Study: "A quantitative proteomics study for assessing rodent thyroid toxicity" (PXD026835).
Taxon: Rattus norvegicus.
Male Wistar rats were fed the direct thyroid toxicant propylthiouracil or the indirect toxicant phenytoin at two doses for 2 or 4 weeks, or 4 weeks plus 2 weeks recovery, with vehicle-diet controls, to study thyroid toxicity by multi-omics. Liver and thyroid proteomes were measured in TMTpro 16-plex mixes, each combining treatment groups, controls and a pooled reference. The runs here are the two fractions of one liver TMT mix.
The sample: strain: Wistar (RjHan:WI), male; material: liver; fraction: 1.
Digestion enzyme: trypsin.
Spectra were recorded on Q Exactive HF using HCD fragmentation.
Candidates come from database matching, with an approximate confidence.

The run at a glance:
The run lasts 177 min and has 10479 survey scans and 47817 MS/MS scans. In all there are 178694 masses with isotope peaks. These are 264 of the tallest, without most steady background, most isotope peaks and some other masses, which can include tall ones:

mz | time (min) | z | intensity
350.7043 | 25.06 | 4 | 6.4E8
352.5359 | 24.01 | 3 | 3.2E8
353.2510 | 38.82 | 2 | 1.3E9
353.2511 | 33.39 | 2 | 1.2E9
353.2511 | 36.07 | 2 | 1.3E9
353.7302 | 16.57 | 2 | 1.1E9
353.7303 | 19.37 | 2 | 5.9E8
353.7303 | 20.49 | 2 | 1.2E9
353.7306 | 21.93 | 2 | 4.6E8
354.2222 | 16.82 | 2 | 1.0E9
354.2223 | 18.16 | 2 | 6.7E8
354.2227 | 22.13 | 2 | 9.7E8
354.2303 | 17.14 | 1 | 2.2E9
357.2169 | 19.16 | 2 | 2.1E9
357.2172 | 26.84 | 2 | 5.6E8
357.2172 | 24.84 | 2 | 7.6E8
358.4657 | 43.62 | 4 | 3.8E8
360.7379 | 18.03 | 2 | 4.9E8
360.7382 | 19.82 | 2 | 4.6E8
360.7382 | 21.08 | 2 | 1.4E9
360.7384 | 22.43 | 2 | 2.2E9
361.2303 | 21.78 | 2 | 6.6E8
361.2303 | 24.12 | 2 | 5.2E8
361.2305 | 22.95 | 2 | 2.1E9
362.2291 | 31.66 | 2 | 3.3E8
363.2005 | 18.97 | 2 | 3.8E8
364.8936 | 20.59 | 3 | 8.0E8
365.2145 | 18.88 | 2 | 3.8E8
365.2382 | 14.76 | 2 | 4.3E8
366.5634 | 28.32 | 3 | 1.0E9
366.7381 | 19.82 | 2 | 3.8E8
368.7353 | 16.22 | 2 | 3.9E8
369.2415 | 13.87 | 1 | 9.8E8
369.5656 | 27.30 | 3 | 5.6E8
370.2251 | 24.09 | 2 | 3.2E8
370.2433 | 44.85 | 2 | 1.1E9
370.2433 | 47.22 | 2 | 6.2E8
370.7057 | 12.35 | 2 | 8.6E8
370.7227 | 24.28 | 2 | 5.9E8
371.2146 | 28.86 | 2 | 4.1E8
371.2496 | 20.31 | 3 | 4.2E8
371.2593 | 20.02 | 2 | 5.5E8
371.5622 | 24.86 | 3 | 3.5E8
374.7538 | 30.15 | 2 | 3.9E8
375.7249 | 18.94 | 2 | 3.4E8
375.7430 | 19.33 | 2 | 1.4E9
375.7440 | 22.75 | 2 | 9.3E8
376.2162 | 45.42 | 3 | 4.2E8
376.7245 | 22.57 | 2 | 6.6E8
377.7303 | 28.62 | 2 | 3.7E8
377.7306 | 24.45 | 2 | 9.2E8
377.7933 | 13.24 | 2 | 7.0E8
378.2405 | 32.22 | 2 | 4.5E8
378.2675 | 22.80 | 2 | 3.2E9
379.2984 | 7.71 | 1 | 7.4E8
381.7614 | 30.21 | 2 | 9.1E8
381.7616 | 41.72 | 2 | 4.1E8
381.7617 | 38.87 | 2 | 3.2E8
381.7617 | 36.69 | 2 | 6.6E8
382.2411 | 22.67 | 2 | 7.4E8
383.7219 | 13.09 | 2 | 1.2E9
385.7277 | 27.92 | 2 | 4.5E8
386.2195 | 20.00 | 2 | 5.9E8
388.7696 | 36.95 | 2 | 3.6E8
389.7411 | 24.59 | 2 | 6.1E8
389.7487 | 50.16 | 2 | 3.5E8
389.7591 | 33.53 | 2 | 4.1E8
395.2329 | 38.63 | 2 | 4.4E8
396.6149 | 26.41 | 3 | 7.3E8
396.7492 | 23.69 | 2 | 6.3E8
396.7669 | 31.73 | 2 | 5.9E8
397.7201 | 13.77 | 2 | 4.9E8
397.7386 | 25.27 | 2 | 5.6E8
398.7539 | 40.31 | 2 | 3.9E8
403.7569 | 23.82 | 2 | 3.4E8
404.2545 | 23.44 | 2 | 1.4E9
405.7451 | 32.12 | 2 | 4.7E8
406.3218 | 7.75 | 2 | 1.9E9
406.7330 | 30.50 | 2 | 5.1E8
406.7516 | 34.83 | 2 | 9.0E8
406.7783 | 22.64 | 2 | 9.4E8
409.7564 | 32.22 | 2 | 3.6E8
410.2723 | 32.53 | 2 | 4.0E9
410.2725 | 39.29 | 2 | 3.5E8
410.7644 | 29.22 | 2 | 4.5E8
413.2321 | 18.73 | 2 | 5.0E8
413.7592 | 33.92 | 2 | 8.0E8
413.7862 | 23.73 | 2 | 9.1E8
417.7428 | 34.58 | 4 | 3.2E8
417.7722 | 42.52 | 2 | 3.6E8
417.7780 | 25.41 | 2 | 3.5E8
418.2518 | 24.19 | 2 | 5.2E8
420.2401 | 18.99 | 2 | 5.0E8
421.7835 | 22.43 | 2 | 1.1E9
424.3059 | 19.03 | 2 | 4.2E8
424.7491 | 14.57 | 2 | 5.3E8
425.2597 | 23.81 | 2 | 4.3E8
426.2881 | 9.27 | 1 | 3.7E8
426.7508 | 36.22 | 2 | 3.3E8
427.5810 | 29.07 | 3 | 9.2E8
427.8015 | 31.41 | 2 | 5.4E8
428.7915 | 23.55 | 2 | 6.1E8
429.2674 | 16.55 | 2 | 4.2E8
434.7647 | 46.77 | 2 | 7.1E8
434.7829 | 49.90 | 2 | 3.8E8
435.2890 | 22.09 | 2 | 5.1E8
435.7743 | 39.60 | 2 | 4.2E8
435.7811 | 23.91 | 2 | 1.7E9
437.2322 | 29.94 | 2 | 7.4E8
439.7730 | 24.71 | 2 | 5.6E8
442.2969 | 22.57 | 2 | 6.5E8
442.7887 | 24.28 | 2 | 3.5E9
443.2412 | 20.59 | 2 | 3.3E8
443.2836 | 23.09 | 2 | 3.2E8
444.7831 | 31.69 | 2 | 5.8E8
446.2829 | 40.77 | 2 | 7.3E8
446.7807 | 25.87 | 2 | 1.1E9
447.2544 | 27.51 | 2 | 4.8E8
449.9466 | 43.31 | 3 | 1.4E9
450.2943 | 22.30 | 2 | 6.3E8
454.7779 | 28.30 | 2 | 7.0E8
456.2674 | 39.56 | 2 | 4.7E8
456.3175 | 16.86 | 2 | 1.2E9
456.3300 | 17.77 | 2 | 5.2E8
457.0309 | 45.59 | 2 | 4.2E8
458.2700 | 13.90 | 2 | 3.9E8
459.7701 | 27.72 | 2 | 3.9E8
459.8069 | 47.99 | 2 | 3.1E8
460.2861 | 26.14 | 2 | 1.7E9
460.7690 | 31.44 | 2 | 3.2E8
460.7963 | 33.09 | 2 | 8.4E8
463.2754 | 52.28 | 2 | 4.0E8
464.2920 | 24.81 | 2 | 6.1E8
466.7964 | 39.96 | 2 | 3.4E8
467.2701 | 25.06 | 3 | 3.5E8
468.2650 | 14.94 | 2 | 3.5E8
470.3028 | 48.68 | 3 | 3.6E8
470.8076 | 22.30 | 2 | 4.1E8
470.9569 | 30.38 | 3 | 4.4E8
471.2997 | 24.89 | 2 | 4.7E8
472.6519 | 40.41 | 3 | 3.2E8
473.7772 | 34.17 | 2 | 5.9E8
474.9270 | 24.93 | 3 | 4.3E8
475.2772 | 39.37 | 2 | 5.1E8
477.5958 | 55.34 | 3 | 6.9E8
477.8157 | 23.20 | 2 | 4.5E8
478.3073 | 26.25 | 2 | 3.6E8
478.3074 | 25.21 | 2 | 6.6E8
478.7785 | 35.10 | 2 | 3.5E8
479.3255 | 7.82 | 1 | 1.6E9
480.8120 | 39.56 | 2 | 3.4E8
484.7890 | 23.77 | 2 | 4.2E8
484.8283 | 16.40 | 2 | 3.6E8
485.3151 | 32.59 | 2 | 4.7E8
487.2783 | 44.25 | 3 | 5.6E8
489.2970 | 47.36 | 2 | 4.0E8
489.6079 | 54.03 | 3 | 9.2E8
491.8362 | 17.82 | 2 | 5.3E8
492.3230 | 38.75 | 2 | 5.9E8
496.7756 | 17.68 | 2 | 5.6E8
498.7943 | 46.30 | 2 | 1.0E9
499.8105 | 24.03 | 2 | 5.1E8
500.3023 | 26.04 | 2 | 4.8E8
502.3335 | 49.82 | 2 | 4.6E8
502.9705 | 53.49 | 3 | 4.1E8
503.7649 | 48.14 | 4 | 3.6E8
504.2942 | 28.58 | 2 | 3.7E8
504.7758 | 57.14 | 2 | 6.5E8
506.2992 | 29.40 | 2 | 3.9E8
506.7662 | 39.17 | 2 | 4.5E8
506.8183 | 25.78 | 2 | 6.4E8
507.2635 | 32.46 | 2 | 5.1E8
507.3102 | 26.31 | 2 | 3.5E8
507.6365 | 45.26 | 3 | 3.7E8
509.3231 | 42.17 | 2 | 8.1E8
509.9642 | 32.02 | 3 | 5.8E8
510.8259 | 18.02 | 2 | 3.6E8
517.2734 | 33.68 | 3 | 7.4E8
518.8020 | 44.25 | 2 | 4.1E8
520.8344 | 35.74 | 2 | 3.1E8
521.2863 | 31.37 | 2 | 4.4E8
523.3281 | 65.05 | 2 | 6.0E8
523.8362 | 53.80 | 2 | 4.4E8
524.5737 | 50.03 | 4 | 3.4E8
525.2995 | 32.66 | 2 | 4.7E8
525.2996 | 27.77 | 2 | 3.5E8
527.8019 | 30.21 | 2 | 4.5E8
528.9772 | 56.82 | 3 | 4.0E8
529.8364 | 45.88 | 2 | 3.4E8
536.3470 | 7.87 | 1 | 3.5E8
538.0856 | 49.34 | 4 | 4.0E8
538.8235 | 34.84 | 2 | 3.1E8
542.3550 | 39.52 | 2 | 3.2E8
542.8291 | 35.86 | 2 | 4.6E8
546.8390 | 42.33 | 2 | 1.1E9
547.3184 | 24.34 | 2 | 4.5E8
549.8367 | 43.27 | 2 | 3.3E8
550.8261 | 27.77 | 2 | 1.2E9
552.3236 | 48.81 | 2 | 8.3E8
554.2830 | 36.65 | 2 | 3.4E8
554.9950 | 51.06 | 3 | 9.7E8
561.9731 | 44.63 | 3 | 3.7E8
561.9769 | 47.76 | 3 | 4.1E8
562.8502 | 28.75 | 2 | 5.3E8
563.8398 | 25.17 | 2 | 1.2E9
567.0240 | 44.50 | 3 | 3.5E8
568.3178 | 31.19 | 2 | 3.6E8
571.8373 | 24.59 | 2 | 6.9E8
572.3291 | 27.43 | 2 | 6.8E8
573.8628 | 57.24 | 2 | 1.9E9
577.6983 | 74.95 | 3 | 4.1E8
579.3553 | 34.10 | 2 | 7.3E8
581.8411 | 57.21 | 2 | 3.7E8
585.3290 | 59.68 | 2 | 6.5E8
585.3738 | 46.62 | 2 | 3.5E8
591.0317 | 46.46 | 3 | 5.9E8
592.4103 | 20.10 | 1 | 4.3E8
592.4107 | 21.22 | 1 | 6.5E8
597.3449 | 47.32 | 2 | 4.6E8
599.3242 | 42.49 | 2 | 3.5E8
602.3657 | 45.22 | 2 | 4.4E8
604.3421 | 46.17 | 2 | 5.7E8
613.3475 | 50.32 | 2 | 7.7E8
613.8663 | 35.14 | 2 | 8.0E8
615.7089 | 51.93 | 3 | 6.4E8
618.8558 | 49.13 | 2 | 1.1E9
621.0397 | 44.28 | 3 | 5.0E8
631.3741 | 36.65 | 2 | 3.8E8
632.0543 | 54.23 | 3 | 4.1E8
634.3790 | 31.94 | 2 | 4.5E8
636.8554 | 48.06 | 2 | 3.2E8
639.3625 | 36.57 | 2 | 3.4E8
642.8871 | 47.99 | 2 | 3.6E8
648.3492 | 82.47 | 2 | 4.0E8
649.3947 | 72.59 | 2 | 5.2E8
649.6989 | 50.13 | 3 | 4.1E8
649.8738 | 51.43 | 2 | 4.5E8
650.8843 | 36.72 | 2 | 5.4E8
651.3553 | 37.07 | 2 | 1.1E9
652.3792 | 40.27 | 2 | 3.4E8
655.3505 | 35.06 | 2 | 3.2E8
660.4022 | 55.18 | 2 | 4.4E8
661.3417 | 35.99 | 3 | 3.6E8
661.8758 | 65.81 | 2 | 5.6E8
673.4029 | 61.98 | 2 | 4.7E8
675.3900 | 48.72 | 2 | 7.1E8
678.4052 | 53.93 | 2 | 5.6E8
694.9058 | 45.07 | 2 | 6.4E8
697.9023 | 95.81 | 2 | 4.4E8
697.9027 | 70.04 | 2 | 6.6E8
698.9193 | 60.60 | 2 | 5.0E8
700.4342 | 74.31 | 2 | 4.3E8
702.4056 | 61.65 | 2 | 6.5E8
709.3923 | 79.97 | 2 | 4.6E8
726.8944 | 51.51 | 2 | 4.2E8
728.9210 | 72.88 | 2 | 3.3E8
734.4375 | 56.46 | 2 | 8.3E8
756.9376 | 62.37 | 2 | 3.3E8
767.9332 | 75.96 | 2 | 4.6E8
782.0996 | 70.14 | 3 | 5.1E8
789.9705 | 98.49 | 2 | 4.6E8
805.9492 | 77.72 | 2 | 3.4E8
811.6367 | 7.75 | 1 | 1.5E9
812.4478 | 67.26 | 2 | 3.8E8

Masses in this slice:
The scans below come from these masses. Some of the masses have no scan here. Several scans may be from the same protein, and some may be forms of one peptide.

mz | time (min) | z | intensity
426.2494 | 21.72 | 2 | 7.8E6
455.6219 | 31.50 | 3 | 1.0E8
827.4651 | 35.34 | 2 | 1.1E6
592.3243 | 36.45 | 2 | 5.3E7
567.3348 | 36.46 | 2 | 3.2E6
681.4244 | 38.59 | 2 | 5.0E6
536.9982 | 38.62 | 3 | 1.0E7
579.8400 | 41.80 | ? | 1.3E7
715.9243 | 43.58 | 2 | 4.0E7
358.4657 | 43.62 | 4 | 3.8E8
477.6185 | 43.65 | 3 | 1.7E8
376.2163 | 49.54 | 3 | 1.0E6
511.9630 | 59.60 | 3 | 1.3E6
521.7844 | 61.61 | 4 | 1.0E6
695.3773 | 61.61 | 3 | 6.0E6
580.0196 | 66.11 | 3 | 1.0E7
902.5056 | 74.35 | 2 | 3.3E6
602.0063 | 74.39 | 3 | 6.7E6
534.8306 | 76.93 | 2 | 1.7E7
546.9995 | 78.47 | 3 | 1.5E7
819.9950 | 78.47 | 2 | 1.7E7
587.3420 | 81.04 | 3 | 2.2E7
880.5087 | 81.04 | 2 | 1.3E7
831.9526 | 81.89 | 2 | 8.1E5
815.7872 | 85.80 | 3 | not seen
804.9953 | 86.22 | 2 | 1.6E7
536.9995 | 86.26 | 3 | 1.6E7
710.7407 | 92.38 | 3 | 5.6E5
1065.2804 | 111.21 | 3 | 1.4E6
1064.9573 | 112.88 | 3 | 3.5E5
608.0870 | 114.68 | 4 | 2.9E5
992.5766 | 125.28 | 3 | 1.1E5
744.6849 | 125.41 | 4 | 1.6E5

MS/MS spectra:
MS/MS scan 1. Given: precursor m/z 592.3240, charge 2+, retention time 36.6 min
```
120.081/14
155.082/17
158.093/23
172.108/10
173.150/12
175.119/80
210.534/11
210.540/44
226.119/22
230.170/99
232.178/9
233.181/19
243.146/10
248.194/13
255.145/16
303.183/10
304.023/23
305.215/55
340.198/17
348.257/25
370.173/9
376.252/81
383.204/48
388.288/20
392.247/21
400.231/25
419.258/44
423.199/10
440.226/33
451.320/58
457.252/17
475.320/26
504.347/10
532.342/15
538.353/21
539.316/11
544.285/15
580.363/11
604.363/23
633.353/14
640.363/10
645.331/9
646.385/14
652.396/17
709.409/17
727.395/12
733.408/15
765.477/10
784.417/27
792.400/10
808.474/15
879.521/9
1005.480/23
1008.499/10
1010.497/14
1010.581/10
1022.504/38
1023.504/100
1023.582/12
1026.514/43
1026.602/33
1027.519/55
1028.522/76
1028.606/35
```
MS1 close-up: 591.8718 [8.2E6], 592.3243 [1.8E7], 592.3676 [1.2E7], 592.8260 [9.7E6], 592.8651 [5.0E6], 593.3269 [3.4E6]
Fragment matches: 175.119 -> y1 +R; 400.231 -> y4 +PGA; 457.252 -> y5 +G; 544.285 -> y6 +S; 645.331 -> y7 +T; 792.400 -> y8 +F; 392.247 -> b1 +[+304.2071]-S; 539.316 -> b2 +F; 640.363 -> b3 +T; 727.395 -> b4 +S; 784.417 -> b5 +G; 158.093 -> y1-NH3; 383.204 -> y4-NH3; 440.226 -> y5-NH3; 226.119 -> int PGA; 120.081 -> F immonium; 305.215 -> cleaved tag
Best candidate: [+304.2071]-SFTSGPGAR
Assignment confidence: 99%

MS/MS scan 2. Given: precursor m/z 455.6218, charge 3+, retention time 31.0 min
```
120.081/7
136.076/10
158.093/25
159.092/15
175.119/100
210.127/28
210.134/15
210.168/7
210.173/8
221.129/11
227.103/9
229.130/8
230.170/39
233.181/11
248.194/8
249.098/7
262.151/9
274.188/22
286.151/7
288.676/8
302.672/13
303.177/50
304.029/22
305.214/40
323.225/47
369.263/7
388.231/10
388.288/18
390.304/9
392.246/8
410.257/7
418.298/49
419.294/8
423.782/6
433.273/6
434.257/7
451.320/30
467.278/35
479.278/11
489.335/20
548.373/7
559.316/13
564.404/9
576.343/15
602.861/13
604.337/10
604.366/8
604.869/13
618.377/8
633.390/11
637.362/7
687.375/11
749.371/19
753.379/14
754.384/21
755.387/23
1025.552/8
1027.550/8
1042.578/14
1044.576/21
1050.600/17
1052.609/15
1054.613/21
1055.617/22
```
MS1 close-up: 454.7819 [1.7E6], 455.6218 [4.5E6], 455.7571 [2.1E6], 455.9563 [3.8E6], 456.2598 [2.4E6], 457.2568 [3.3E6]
Fragment matches: no ion series assigned
Best candidate: unassigned

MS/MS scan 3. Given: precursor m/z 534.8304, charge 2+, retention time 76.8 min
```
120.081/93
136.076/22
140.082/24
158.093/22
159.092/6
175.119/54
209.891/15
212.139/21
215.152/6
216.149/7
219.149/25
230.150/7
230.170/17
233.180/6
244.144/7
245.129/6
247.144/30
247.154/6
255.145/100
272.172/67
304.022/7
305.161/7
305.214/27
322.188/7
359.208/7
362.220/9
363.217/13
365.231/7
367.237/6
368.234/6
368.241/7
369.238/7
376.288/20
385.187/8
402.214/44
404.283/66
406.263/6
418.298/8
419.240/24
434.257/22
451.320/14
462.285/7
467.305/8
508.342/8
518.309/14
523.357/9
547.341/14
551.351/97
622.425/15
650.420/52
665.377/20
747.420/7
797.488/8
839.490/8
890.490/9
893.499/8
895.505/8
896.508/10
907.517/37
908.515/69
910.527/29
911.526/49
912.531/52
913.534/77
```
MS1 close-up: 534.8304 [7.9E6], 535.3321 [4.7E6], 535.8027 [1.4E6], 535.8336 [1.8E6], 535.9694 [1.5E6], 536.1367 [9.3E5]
Fragment matches: no ion series assigned
Best candidate: no confident match

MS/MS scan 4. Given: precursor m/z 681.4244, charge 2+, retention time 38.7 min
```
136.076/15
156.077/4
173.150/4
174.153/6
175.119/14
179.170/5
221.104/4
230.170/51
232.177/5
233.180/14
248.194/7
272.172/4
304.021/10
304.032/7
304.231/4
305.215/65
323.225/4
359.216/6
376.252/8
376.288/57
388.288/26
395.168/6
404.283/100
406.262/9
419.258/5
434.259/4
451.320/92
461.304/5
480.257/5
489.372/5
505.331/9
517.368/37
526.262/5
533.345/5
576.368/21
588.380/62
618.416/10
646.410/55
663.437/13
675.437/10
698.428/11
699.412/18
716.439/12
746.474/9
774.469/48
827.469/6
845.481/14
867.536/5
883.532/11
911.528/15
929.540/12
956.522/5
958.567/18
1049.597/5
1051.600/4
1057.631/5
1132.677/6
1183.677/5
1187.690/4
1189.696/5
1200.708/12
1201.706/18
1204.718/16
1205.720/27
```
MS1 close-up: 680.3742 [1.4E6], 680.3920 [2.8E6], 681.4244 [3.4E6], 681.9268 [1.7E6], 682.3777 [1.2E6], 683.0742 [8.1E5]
Fragment matches: 451.320 -> y1 +K[+304.2071]; 588.380 -> y2 +H; 419.258 -> b2 +[+304.2071]-GG; 774.469 -> b5 +LLE; 911.528 -> b6 +H; 699.412 -> y3-H2O; 746.474 -> a5; 883.532 -> a6; 305.215 -> cleaved tag
Best candidate: [+304.2071]-GGLLEHK[+304.2071]
Assignment confidence: 65%

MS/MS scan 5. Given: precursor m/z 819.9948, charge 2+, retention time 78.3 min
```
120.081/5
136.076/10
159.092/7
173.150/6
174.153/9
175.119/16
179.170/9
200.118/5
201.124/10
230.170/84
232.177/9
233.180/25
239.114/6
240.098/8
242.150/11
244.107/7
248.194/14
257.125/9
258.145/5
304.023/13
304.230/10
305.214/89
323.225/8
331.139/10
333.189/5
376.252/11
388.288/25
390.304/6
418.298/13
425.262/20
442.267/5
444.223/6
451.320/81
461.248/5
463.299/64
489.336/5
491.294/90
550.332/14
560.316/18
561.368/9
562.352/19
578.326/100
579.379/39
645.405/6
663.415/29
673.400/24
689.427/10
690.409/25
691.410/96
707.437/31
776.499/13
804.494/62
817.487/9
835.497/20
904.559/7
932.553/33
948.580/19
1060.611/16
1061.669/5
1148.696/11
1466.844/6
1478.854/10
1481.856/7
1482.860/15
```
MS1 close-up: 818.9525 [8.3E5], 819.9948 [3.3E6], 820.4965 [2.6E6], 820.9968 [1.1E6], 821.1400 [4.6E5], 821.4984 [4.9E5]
Fragment matches: 451.320 -> y1 +K[+304.2071]; 579.379 -> y2 +Q; 707.437 -> y3 +Q; 835.497 -> y4 +Q; 948.580 -> y5 +L; 1061.669 -> y6 +L; 1148.696 -> y7 +S; 491.294 -> b1 +[+304.2071]-W; 578.326 -> b2 +S; 691.410 -> b3 +L; 804.494 -> b4 +L; 932.553 -> b5 +Q; 1060.611 -> b6 +Q; 561.368 -> y2-H2O; 562.352 -> y2-NH3; 689.427 -> y3-H2O; 690.409 -> y3-NH3; 817.487 -> y4-H2O; 560.316 -> b2-H2O; 673.400 -> b3-H2O; 463.299 -> a1; 550.332 -> a2; 663.415 -> a3; 776.499 -> a4; 904.559 -> a5; 201.124 -> int SL; 242.150 -> int LQ; 257.125 -> int QQ; 442.267 -> int SLLQ; 159.092 -> W immonium; 305.214 -> cleaved tag
Best candidate: [+304.2071]-WSLLQQQK[+304.2071]
Assignment confidence: 99%

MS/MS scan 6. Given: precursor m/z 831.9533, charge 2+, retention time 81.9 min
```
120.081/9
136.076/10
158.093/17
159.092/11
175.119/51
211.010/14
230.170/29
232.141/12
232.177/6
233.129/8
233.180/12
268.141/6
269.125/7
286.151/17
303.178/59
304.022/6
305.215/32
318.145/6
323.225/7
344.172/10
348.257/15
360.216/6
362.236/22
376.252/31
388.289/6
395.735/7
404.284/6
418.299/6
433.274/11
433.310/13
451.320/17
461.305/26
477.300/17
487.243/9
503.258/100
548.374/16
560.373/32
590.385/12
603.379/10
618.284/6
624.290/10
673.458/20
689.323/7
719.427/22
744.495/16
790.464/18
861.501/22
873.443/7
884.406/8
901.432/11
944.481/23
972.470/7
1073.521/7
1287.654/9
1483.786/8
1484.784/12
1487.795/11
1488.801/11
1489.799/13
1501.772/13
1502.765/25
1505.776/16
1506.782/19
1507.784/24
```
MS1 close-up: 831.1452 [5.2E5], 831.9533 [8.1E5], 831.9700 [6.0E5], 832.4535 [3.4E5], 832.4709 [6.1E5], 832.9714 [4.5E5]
Fragment matches: 175.119 -> y1 +R; 303.178 -> y2 +Q; 503.258 -> y4 +AE; 618.284 -> y5 +D; 689.323 -> y6 +A; 873.443 -> y8 +AI; 944.481 -> y9 +A; 1073.521 -> y10 +E; 1287.654 -> y12 +TL; 376.252 -> b1 +[+304.2071]-A; 477.300 -> b2 +T; 590.385 -> b3 +L; 719.427 -> b4 +E; 790.464 -> b5 +A; 861.501 -> b6 +A; 1488.801 -> b12; 158.093 -> y1-NH3; 286.151 -> y2-NH3; 348.257 -> a1; 305.215 -> cleaved tag; 1489.799 -> b12 iso1
Best candidate: [+304.2071]-ATLEAAIADAEQR
Assignment confidence: 99%

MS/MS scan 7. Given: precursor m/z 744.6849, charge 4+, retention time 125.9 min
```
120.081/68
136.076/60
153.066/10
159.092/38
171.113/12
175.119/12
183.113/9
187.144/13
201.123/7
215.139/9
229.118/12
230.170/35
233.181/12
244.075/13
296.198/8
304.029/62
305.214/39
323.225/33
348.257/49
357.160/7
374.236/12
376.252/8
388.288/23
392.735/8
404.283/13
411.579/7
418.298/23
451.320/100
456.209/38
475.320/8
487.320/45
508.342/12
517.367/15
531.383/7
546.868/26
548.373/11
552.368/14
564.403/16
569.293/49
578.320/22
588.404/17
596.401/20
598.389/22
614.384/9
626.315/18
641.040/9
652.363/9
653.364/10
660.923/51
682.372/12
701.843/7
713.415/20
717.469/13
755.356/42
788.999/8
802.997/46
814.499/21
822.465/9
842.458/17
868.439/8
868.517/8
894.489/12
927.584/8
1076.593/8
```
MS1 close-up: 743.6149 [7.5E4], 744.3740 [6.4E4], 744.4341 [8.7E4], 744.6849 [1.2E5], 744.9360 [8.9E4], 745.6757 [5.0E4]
Fragment matches: 451.320 -> y1 +K[+304.2071]; 598.389 -> y2 +F; 713.415 -> y3 +D; 842.458 -> y4 +E; 418.298 -> b1 +[+304.2071]-L; 546.868 -> b4++ +K[+304.2071]LE; 596.401 -> b5++ +V; 660.923 -> b6++ +E; 717.469 -> b7++ +L; 802.997 -> b9++ +GN; 868.517 -> b10++ +M; 120.081 -> F immonium; 305.214 -> cleaved tag
Best candidate: [+304.2071]-LK[+304.2071]LEVELGNMQGLVEDFK[+304.2071] with an M+1 precursor
Assignment confidence: 99%

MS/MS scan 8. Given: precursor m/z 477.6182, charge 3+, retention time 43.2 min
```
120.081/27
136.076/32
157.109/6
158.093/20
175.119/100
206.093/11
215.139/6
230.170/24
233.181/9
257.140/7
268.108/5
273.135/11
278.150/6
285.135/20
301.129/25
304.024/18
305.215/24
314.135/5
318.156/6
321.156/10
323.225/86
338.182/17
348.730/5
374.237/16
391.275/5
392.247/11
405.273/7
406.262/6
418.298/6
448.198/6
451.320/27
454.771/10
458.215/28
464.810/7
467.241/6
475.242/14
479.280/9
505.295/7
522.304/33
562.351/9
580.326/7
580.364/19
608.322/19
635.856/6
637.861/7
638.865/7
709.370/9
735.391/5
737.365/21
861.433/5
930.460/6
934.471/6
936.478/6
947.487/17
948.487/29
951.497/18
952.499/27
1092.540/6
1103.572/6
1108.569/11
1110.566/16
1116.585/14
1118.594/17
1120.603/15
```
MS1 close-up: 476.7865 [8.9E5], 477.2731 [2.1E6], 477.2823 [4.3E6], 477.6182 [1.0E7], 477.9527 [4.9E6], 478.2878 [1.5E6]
Fragment matches: 451.320 -> y1 +K[+304.2071]; 580.364 -> y2 +E; 392.247 -> b1 +[+304.2071]-S; 479.280 -> b2 +S; 580.326 -> b3 +T; 562.351 -> y2-H2O; 305.215 -> cleaved tag
Best candidate: [+304.2071]-SSTGTLEK[+304.2071]
Assignment confidence: 90%

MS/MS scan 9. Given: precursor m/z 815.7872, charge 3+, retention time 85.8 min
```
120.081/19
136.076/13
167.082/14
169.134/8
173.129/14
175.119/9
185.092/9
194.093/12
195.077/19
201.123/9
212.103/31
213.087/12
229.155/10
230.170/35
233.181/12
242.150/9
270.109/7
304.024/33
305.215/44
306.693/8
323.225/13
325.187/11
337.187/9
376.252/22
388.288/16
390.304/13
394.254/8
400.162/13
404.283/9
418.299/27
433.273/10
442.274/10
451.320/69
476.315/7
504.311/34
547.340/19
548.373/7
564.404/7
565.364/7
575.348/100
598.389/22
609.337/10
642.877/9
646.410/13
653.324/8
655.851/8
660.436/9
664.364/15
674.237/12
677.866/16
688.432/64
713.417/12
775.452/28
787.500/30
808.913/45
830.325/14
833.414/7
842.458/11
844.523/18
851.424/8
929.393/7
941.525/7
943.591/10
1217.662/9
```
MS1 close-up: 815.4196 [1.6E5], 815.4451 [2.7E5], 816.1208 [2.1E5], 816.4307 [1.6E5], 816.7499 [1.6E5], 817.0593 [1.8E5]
Fragment matches: 451.320 -> y1 +K[+304.2071]; 598.389 -> y2 +F; 713.417 -> y3 +D; 842.458 -> y4 +E; 941.525 -> y5 +V; 418.299 -> b1 +[+304.2071]-L; 547.340 -> b2 +E; 646.410 -> b3 +V; 775.452 -> b4 +E; 390.304 -> a1; 120.081 -> F immonium; 305.215 -> cleaved tag
Best candidate: [+304.2071]-LEVELGNM[+15.9949]QGLVEDFK[+304.2071]
Assignment confidence: 90%

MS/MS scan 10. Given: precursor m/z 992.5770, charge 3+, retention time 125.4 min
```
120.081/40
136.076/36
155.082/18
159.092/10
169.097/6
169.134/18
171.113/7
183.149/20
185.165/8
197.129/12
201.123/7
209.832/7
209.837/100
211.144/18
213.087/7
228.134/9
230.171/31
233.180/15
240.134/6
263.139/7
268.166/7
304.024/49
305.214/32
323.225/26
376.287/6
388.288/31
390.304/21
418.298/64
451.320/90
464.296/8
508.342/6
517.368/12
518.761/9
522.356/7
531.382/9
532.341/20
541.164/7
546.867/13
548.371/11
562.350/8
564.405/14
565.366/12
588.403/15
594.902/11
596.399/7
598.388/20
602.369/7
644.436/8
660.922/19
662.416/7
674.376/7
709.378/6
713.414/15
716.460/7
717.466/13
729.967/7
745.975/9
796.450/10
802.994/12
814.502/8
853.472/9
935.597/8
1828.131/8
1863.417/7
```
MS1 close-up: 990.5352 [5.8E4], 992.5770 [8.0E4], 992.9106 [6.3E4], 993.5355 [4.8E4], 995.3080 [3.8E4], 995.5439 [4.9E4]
Fragment matches: 451.320 -> y1 +K[+304.2071]; 598.388 -> y2 +F; 713.414 -> y3 +D; 418.298 -> b1 +[+304.2071]-L; 546.867 -> b4++ +K[+304.2071]LE; 596.399 -> b5++ +V; 660.922 -> b6++ +E; 717.466 -> b7++ +L; 745.975 -> b8++ +G; 802.994 -> b9++ +N; 390.304 -> a1; 120.081 -> F immonium; 305.214 -> cleaved tag
Best candidate: [+304.2071]-LK[+304.2071]LEVELGNMQGLVEDFK[+304.2071] with an M+1 precursor
Assignment confidence: 98%

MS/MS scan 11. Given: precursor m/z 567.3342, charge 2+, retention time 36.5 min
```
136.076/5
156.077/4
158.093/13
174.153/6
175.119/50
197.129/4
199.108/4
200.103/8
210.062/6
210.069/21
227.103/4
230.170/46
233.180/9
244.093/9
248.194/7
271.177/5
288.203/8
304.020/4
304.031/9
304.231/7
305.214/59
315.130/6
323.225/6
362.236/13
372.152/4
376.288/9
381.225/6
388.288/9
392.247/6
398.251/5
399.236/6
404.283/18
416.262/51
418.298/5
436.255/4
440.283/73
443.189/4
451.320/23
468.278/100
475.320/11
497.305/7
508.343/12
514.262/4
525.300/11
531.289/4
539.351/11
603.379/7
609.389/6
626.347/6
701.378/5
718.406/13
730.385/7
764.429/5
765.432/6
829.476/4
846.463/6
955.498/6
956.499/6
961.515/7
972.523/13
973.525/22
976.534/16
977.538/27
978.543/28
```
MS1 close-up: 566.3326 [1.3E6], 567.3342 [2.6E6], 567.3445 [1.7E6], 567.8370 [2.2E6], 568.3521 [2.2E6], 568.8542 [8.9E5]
Fragment matches: 175.119 -> y1 +R; 288.203 -> y2 +L; 416.262 -> y3 +Q; 531.289 -> y4 +D; 730.385 -> y6 +AQ; 404.283 -> b1 +[+304.2071]-V; 475.320 -> b2 +A; 603.379 -> b3 +Q; 718.406 -> b4 +D; 846.463 -> b5 +Q; 158.093 -> y1-NH3; 271.177 -> y2-NH3; 398.251 -> y3-H2O; 399.236 -> y3-NH3; 514.262 -> y4-NH3; 701.378 -> b4-NH3; 376.288 -> a1; 315.130 -> int AQD; 372.152 -> int QDQ; 443.189 -> int AQDQ; 305.214 -> cleaved tag
Best candidate: [+304.2071]-VAQDQLR
Assignment confidence: 99%

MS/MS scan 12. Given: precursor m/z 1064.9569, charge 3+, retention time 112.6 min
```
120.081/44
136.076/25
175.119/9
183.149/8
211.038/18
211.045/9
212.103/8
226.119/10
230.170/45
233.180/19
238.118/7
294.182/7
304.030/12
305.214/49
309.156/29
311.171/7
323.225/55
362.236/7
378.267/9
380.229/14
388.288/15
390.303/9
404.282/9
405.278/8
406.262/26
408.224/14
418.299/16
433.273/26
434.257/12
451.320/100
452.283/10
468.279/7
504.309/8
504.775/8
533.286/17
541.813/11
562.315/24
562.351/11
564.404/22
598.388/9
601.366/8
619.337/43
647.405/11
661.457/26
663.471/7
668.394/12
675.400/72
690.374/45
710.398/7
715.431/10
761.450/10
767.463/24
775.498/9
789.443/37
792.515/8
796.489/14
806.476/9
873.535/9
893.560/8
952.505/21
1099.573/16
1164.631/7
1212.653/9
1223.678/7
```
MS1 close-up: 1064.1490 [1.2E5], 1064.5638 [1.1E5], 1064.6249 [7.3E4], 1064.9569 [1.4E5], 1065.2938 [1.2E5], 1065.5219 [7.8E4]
Fragment matches: 451.320 -> y1 +K[+304.2071]; 564.404 -> y2 +L; 661.457 -> y3 +P; 775.498 -> y4 +N; 715.431 -> y10++; 362.236 -> b1 +[+304.2071]-G; 562.351 -> b3 +SL; 1164.631 -> b11; 601.366 -> b4-H2O; 120.081 -> F immonium; 305.214 -> cleaved tag
Best candidate: [+304.2071]-GSLGGFGGAGVGGITAVTVNQSLLNPLK[+304.2071]
Assignment confidence: 75%

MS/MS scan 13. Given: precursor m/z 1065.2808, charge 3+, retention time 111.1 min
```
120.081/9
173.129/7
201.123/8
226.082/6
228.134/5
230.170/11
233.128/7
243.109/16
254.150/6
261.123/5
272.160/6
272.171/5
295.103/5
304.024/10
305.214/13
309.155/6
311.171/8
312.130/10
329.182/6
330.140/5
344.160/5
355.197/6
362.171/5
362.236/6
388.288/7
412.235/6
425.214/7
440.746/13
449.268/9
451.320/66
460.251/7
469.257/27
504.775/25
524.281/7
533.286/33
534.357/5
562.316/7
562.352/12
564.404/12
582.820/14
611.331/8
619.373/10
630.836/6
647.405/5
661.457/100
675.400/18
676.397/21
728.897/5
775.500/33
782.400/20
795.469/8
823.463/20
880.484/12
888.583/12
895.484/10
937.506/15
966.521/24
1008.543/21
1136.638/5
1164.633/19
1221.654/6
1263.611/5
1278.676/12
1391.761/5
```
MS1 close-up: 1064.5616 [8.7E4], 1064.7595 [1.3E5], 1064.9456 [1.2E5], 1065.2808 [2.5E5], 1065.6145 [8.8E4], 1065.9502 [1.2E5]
Fragment matches: 451.320 -> y1 +K[+304.2071]; 564.404 -> y2 +L; 661.457 -> y3 +P; 775.500 -> y4 +N; 888.583 -> y5 +L; 362.236 -> b1 +[+304.2071]-G; 449.268 -> b2 +S; 562.352 -> b3 +L; 619.373 -> b4 +G; 676.397 -> b5 +G; 823.463 -> b6 +F; 880.484 -> b7 +G; 937.506 -> b8 +G; 1008.543 -> b9 +A; 1164.633 -> b11 +GV; 1221.654 -> b12 +G; 1278.676 -> b13 +G; 1391.761 -> b14 +I; 534.357 -> a3; 795.469 -> a6; 1136.638 -> a11; 173.129 -> int SL-CO; 201.123 -> int SL; 228.134 -> int LN; 243.109 -> int NQ; 254.150 -> int GIT-H2O; 272.160 -> int GIT; 311.171 -> int QSL-H2O; 312.130 -> int NQS-H2O; 329.182 -> int QSL; 330.140 -> int NQS; 120.081 -> F immonium; 305.214 -> cleaved tag
Best candidate: [+304.2071]-GSLGGFGGAGVGGITAVTVNQSLLNPLK[+304.2071] with an M+1 precursor
Assignment confidence: 98%

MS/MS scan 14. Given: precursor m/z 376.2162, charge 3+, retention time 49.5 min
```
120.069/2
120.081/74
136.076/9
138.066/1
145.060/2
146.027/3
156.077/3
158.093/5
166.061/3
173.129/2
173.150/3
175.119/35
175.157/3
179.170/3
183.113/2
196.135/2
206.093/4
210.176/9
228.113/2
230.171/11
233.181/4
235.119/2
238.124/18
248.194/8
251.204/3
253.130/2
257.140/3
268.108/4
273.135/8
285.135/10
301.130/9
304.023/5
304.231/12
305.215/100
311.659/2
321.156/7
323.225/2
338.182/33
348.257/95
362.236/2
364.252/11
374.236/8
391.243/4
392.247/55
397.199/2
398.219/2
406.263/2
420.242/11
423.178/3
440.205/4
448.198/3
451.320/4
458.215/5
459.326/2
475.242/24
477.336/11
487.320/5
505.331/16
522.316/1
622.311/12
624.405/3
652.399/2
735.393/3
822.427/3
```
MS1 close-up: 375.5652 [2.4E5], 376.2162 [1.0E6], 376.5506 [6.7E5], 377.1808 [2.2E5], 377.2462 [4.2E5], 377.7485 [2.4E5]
Fragment matches: 175.119 -> y1 +R; 622.311 -> y5; 311.659 -> y5++; 735.393 -> y6 +I; 392.247 -> b1 +[+304.2071]-S; 505.331 -> b2 +I; 158.093 -> y1-NH3; 448.198 -> y4-H2O; 487.320 -> b2-H2O; 364.252 -> a1; 477.336 -> a2; 305.215 -> cleaved tag
Best candidate: [+304.2071]-SIRGM[+15.9949]SR
Assignment confidence: 25%

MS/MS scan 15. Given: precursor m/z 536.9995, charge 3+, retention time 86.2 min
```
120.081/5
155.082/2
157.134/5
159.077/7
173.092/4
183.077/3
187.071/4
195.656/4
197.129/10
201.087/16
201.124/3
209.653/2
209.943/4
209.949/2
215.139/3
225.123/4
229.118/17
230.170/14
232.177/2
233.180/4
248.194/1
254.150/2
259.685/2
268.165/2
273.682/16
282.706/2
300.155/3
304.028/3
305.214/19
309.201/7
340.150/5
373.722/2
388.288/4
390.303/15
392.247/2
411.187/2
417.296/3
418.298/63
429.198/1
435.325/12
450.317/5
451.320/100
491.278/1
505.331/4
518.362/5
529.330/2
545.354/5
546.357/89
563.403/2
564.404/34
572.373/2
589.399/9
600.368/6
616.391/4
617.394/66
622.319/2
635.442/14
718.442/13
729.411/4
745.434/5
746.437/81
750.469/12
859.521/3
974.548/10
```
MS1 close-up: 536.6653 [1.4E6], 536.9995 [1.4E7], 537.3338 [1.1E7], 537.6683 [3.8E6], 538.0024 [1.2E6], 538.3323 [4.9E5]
Fragment matches: 451.320 -> y1 +K[+304.2071]; 564.404 -> y2 +L; 282.706 -> y2++; 635.442 -> y3 +A; 750.469 -> y4 +D; 418.298 -> b1 +[+304.2071]-L; 546.357 -> b2 +Q; 617.394 -> b3 +A; 746.437 -> b4 +E; 859.521 -> b5 +I; 974.548 -> b6 +D; 529.330 -> b2-NH3; 600.368 -> b3-NH3; 729.411 -> b4-NH3; 390.303 -> a1; 518.362 -> a2; 589.399 -> a3; 718.442 -> a4; 159.077 -> int DA-CO; 173.092 -> int AE-CO; 183.077 -> int AE-H2O; 187.071 -> int DA; 201.087 -> int AE; 201.124 -> int ID-CO; 229.118 -> int ID; 300.155 -> int IDA; 429.198 -> int AEID; 305.214 -> cleaved tag
Best candidate: [+304.2071]-LQAEIDALK[+304.2071]
Assignment confidence: 99%

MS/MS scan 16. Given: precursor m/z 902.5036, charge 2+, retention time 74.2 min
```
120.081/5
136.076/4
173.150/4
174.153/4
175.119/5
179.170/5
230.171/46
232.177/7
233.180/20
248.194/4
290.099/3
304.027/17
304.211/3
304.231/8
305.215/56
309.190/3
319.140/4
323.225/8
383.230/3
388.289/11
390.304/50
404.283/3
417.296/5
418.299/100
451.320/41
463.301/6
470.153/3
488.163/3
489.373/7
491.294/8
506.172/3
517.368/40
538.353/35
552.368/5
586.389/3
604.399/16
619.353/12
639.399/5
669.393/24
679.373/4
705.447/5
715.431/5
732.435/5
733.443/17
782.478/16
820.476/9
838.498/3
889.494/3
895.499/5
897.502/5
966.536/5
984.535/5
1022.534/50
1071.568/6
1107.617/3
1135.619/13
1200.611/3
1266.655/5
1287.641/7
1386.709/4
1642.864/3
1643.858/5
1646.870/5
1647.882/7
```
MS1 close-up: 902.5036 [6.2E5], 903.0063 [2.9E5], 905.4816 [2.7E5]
Fragment matches: 451.320 -> y1 +K[+304.2071]; 538.353 -> y2 +S; 669.393 -> y3 +M; 782.478 -> y4 +I; 897.502 -> y5 +D; 984.535 -> y6 +S; 1071.568 -> y7 +S; 1200.611 -> y8 +E; 1287.641 -> y9 +S; 1386.709 -> y10 +V; 418.299 -> b1 +[+304.2071]-L; 517.368 -> b2 +V; 604.399 -> b3 +S; 733.443 -> b4 +E; 820.476 -> b5 +S; 1022.534 -> b7 +SD; 1135.619 -> b8 +I; 1266.655 -> b9 +M; 586.389 -> b3-H2O; 715.431 -> b4-H2O; 889.494 -> b6-H2O; 390.304 -> a1; 489.373 -> a2; 705.447 -> a4; 1107.617 -> a8; 290.099 -> int SSD; 305.215 -> cleaved tag
Best candidate: [+304.2071]-LVSESSDIMSK[+304.2071]
Assignment confidence: 99%

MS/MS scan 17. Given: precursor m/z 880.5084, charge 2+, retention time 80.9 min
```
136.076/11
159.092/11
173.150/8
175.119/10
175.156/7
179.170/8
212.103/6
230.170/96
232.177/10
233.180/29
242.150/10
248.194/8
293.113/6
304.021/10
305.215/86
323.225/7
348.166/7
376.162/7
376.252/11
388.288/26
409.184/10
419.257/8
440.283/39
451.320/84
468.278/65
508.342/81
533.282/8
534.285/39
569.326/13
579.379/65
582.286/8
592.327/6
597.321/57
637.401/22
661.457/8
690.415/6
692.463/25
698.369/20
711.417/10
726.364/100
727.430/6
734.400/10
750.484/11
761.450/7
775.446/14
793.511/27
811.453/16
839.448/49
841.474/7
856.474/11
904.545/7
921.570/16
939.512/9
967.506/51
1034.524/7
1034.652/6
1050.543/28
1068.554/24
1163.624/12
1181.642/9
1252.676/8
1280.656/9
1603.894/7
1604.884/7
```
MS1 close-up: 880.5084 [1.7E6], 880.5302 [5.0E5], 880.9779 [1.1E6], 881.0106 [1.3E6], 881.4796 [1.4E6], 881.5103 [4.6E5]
Fragment matches: 451.320 -> y1 +K[+304.2071]; 508.342 -> y2 +G; 579.379 -> y3 +A; 692.463 -> y4 +L; 793.511 -> y5 +T; 921.570 -> y6 +Q; 1034.652 -> y7 +L; 468.278 -> b1 +[+304.2071]-Y; 597.321 -> b2 +E; 726.364 -> b3 +E; 839.448 -> b4 +L; 967.506 -> b5 +Q; 1068.554 -> b6 +T; 1181.642 -> b7 +L; 1252.676 -> b8 +A; 904.545 -> y6-NH3; 1050.543 -> b6-H2O; 1163.624 -> b7-H2O; 440.283 -> a1; 569.326 -> a2; 698.369 -> a3; 811.453 -> a4; 939.512 -> a5; 242.150 -> int LQ; 136.076 -> Y immonium; 305.215 -> cleaved tag
Best candidate: [+304.2071]-YEELQTLAGK[+304.2071]
Assignment confidence: 99%
Probably co-isolated: [+304.2071]-NDISWNFEK[+304.2071] [z=2] - 534.285 -> b2; 727.430 -> y3; 734.400 -> b4; 841.474 -> y4; 1034.524 -> b6

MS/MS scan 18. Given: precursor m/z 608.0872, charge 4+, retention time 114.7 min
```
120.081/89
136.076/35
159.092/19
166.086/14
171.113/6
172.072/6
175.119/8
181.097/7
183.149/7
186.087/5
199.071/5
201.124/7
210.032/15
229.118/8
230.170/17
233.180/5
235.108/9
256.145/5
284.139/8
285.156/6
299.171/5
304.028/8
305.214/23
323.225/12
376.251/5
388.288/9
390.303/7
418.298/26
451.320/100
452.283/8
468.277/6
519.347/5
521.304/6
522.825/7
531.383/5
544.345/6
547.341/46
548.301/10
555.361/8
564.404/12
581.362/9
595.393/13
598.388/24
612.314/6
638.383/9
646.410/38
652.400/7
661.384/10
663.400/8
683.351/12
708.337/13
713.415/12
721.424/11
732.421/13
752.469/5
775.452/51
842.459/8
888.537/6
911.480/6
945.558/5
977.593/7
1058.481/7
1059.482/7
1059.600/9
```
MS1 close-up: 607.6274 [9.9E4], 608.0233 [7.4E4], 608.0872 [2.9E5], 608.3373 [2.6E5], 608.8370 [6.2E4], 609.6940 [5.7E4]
Relative to scan 9, this peptide measures about 16.02 Da lighter. Recurring here: that scan's b1, b2, b3, b4, y1, y2, y3 and y4.
Fragment matches: 451.320 -> y1 +K[+304.2071]; 598.388 -> y2 +F; 713.415 -> y3 +D; 842.459 -> y4 +E; 418.298 -> b1 +[+304.2071]-L; 547.341 -> b2 +E; 646.410 -> b3 +V; 775.452 -> b4 +E; 888.537 -> b5 +L; 945.558 -> b6 +G; 1059.600 -> b7 +N; 581.362 -> y2-NH3; 390.303 -> a1; 519.347 -> a2; 171.113 -> int LG; 172.072 -> int GN; 186.087 -> int QG; 201.124 -> int EV-CO; 229.118 -> int EV; 285.156 -> int LGN; 299.171 -> int QGL; 120.081 -> F immonium; 305.214 -> cleaved tag
Best candidate: [+304.2071]-LEVELGNMQGLVEDFK[+304.2071]
Assignment confidence: 99%

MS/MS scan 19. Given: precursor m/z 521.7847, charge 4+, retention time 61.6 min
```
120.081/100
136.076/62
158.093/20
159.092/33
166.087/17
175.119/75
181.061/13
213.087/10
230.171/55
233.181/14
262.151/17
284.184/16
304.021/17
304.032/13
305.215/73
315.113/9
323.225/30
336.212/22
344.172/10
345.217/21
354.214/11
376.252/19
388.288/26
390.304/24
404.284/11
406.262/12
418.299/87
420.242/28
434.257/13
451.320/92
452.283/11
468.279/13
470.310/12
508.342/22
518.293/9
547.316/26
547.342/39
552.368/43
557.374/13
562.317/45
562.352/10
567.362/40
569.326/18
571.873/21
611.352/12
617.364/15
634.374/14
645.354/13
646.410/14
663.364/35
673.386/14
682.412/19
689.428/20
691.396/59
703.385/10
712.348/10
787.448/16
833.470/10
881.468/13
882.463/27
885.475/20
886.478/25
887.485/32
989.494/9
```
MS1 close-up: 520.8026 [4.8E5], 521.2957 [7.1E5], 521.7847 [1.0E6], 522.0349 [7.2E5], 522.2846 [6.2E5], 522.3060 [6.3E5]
Fragment matches: 451.320 -> y1 +K[+304.2071]; 552.368 -> y2 +T; 689.428 -> y3 +H; 345.217 -> y3++; 418.299 -> b1 +[+304.2071]-L; 547.342 -> b2 +E; 634.374 -> b3 +S; 691.396 -> b4 +G; 336.212 -> y3-H2O++; 673.386 -> b4-H2O; 390.304 -> a1; 305.215 -> cleaved tag
Best candidate: [+304.2071]-LESGMQNMSIHTK[+304.2071]
Assignment confidence: 99%

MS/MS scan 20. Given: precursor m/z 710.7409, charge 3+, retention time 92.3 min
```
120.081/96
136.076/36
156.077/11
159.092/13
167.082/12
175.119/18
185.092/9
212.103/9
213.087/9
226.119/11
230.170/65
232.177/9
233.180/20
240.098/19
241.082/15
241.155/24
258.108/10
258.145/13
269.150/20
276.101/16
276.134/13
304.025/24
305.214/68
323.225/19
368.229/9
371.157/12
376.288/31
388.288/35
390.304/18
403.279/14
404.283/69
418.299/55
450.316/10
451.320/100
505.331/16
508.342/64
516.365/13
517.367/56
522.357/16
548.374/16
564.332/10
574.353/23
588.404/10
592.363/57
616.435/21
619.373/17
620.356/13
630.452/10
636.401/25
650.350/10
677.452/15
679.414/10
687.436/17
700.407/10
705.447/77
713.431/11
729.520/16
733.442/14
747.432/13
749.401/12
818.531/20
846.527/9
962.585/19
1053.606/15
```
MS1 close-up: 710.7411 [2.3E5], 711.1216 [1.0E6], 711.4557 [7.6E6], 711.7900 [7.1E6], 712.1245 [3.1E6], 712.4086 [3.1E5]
Fragment matches: no ion series assigned
Best candidate: no reliable match

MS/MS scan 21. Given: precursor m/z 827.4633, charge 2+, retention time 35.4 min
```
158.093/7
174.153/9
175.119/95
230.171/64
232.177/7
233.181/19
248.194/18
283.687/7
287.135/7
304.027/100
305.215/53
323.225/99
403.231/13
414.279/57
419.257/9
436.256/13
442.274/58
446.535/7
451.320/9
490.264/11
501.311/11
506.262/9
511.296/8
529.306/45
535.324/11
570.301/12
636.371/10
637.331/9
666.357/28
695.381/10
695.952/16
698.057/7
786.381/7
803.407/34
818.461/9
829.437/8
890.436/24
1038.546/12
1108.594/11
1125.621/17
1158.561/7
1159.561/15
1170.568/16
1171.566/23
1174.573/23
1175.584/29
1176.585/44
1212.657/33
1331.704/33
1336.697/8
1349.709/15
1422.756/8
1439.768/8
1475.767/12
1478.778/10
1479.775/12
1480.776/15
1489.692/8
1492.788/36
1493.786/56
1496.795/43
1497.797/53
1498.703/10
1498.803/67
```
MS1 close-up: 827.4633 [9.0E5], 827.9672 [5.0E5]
Fragment matches: no ion series assigned
Best candidate: unidentified

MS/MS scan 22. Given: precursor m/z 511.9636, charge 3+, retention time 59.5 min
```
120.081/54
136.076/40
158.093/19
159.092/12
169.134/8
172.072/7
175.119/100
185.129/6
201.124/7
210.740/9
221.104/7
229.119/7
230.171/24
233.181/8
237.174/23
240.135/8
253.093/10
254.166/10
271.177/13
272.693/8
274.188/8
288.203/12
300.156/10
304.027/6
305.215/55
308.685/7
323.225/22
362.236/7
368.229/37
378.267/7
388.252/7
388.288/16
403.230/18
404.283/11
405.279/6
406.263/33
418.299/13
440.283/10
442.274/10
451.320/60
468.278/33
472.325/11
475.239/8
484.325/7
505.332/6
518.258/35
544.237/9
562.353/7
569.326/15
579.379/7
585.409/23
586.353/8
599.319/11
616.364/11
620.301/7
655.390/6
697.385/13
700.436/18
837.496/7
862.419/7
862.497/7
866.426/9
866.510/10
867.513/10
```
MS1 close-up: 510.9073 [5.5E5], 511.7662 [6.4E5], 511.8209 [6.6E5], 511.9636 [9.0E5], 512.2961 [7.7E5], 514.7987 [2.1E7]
Fragment matches: 175.119 -> y1 +R; 288.203 -> y2 +L; 472.325 -> y4 +AL; 585.409 -> y5 +L; 700.436 -> y6 +D; 837.496 -> y7 +H; 406.263 -> b1 +[+304.2071]-T; 569.326 -> b2 +Y; 697.385 -> b3 +Q; 475.239 -> b5++ +HD; 158.093 -> y1-NH3; 271.177 -> y2-NH3; 378.267 -> a1; 300.156 -> int DLA; 136.076 -> Y immonium; 305.215 -> cleaved tag
Best candidate: [+304.2071]-TYQHDLALLR
Assignment confidence: 99%

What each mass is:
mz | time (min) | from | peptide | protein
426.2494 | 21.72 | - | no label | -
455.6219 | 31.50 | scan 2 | no label | -
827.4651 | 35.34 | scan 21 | no label | -
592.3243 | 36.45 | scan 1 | [+304.2071]-SFTSGPGAR | Krt8 (or a close relative)
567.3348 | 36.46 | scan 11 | [+304.2071]-VAQDQLR | Man1a1
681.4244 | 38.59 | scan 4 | [+304.2071]-GGLLEHK[+304.2071] (uncertain) | Man1a1, if the peptide is right
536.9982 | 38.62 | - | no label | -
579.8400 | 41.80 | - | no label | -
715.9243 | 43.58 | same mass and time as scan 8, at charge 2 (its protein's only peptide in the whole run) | [+304.2071]-SSTGTLEK[+304.2071] | Gpc1 (rests on one peptide)
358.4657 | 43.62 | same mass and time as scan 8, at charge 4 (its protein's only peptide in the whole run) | [+304.2071]-SSTGTLEK[+304.2071] | Gpc1 (rests on one peptide)
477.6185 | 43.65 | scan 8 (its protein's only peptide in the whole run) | [+304.2071]-SSTGTLEK[+304.2071] | Gpc1 (rests on one peptide)
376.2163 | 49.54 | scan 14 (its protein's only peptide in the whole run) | [+304.2071]-SIRGM[+15.9949]SR (only a guess) | RIKEN cDNA 1700029M20 gene like (Q5PQS8), if the peptide is right (rests on one peptide)
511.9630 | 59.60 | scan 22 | [+304.2071]-TYQHDLALLR | F12
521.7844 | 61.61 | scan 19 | [+304.2071]-LESGMQNMSIHTK[+304.2071] | Krt8 (or a close relative)
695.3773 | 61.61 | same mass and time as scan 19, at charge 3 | [+304.2071]-LESGMQNMSIHTK[+304.2071] | Krt8 (or a close relative)
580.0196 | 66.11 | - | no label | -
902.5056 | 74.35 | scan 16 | [+304.2071]-LVSESSDIMSK[+304.2071] | Krt8 (or a close relative)
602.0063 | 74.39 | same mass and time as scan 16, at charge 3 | [+304.2071]-LVSESSDIMSK[+304.2071] | Krt8 (or a close relative)
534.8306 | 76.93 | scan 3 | no label | -
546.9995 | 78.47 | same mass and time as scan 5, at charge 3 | [+304.2071]-WSLLQQQK[+304.2071] | Krt8 (or a close relative)
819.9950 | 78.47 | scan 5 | [+304.2071]-WSLLQQQK[+304.2071] | Krt8 (or a close relative)
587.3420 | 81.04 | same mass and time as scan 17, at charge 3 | [+304.2071]-YEELQTLAGK[+304.2071] | Krt8 (or a close relative)
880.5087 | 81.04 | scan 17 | [+304.2071]-YEELQTLAGK[+304.2071] | Krt8 (or a close relative)
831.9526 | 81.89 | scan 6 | [+304.2071]-ATLEAAIADAEQR | Krt8 (or a close relative)
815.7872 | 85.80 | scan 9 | [+304.2071]-LEVELGNM[+15.9949]QGLVEDFK[+304.2071] | Krt8 (or a close relative)
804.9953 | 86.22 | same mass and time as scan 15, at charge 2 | [+304.2071]-LQAEIDALK[+304.2071] | Krt8 (or a close relative)
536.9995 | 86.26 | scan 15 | [+304.2071]-LQAEIDALK[+304.2071] | Krt8 (or a close relative)
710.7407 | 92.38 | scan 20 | no label | -
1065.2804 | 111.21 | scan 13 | [+304.2071]-GSLGGFGGAGVGGITAVTVNQSLLNPLK[+304.2071] with an M+1 precursor | Krt8 (or a close relative)
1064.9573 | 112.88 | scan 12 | [+304.2071]-GSLGGFGGAGVGGITAVTVNQSLLNPLK[+304.2071] (uncertain) | Krt8 (or a close relative), if the peptide is right
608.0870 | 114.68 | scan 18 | [+304.2071]-LEVELGNMQGLVEDFK[+304.2071] | Krt8 (or a close relative)
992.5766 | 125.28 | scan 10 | [+304.2071]-LK[+304.2071]LEVELGNMQGLVEDFK[+304.2071] with an M+1 precursor | Krt8 (or a close relative)
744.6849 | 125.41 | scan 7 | [+304.2071]-LK[+304.2071]LEVELGNMQGLVEDFK[+304.2071] with an M+1 precursor | Krt8 (or a close relative)

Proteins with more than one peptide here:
- Scans 1, 5, 6, 7, 9, 10, 13, 15, 16, 17, 18 and 19: 10 peptides of Keratin, type II cytoskeletal 8 (Krt8, Q10758). These scans cover residues 24-32, 50-77, 123-130, 159-176, 286-295, 317-325, 329-341, 402-414 and 473-483 of its 483 residues. Scan 12 may belong here too.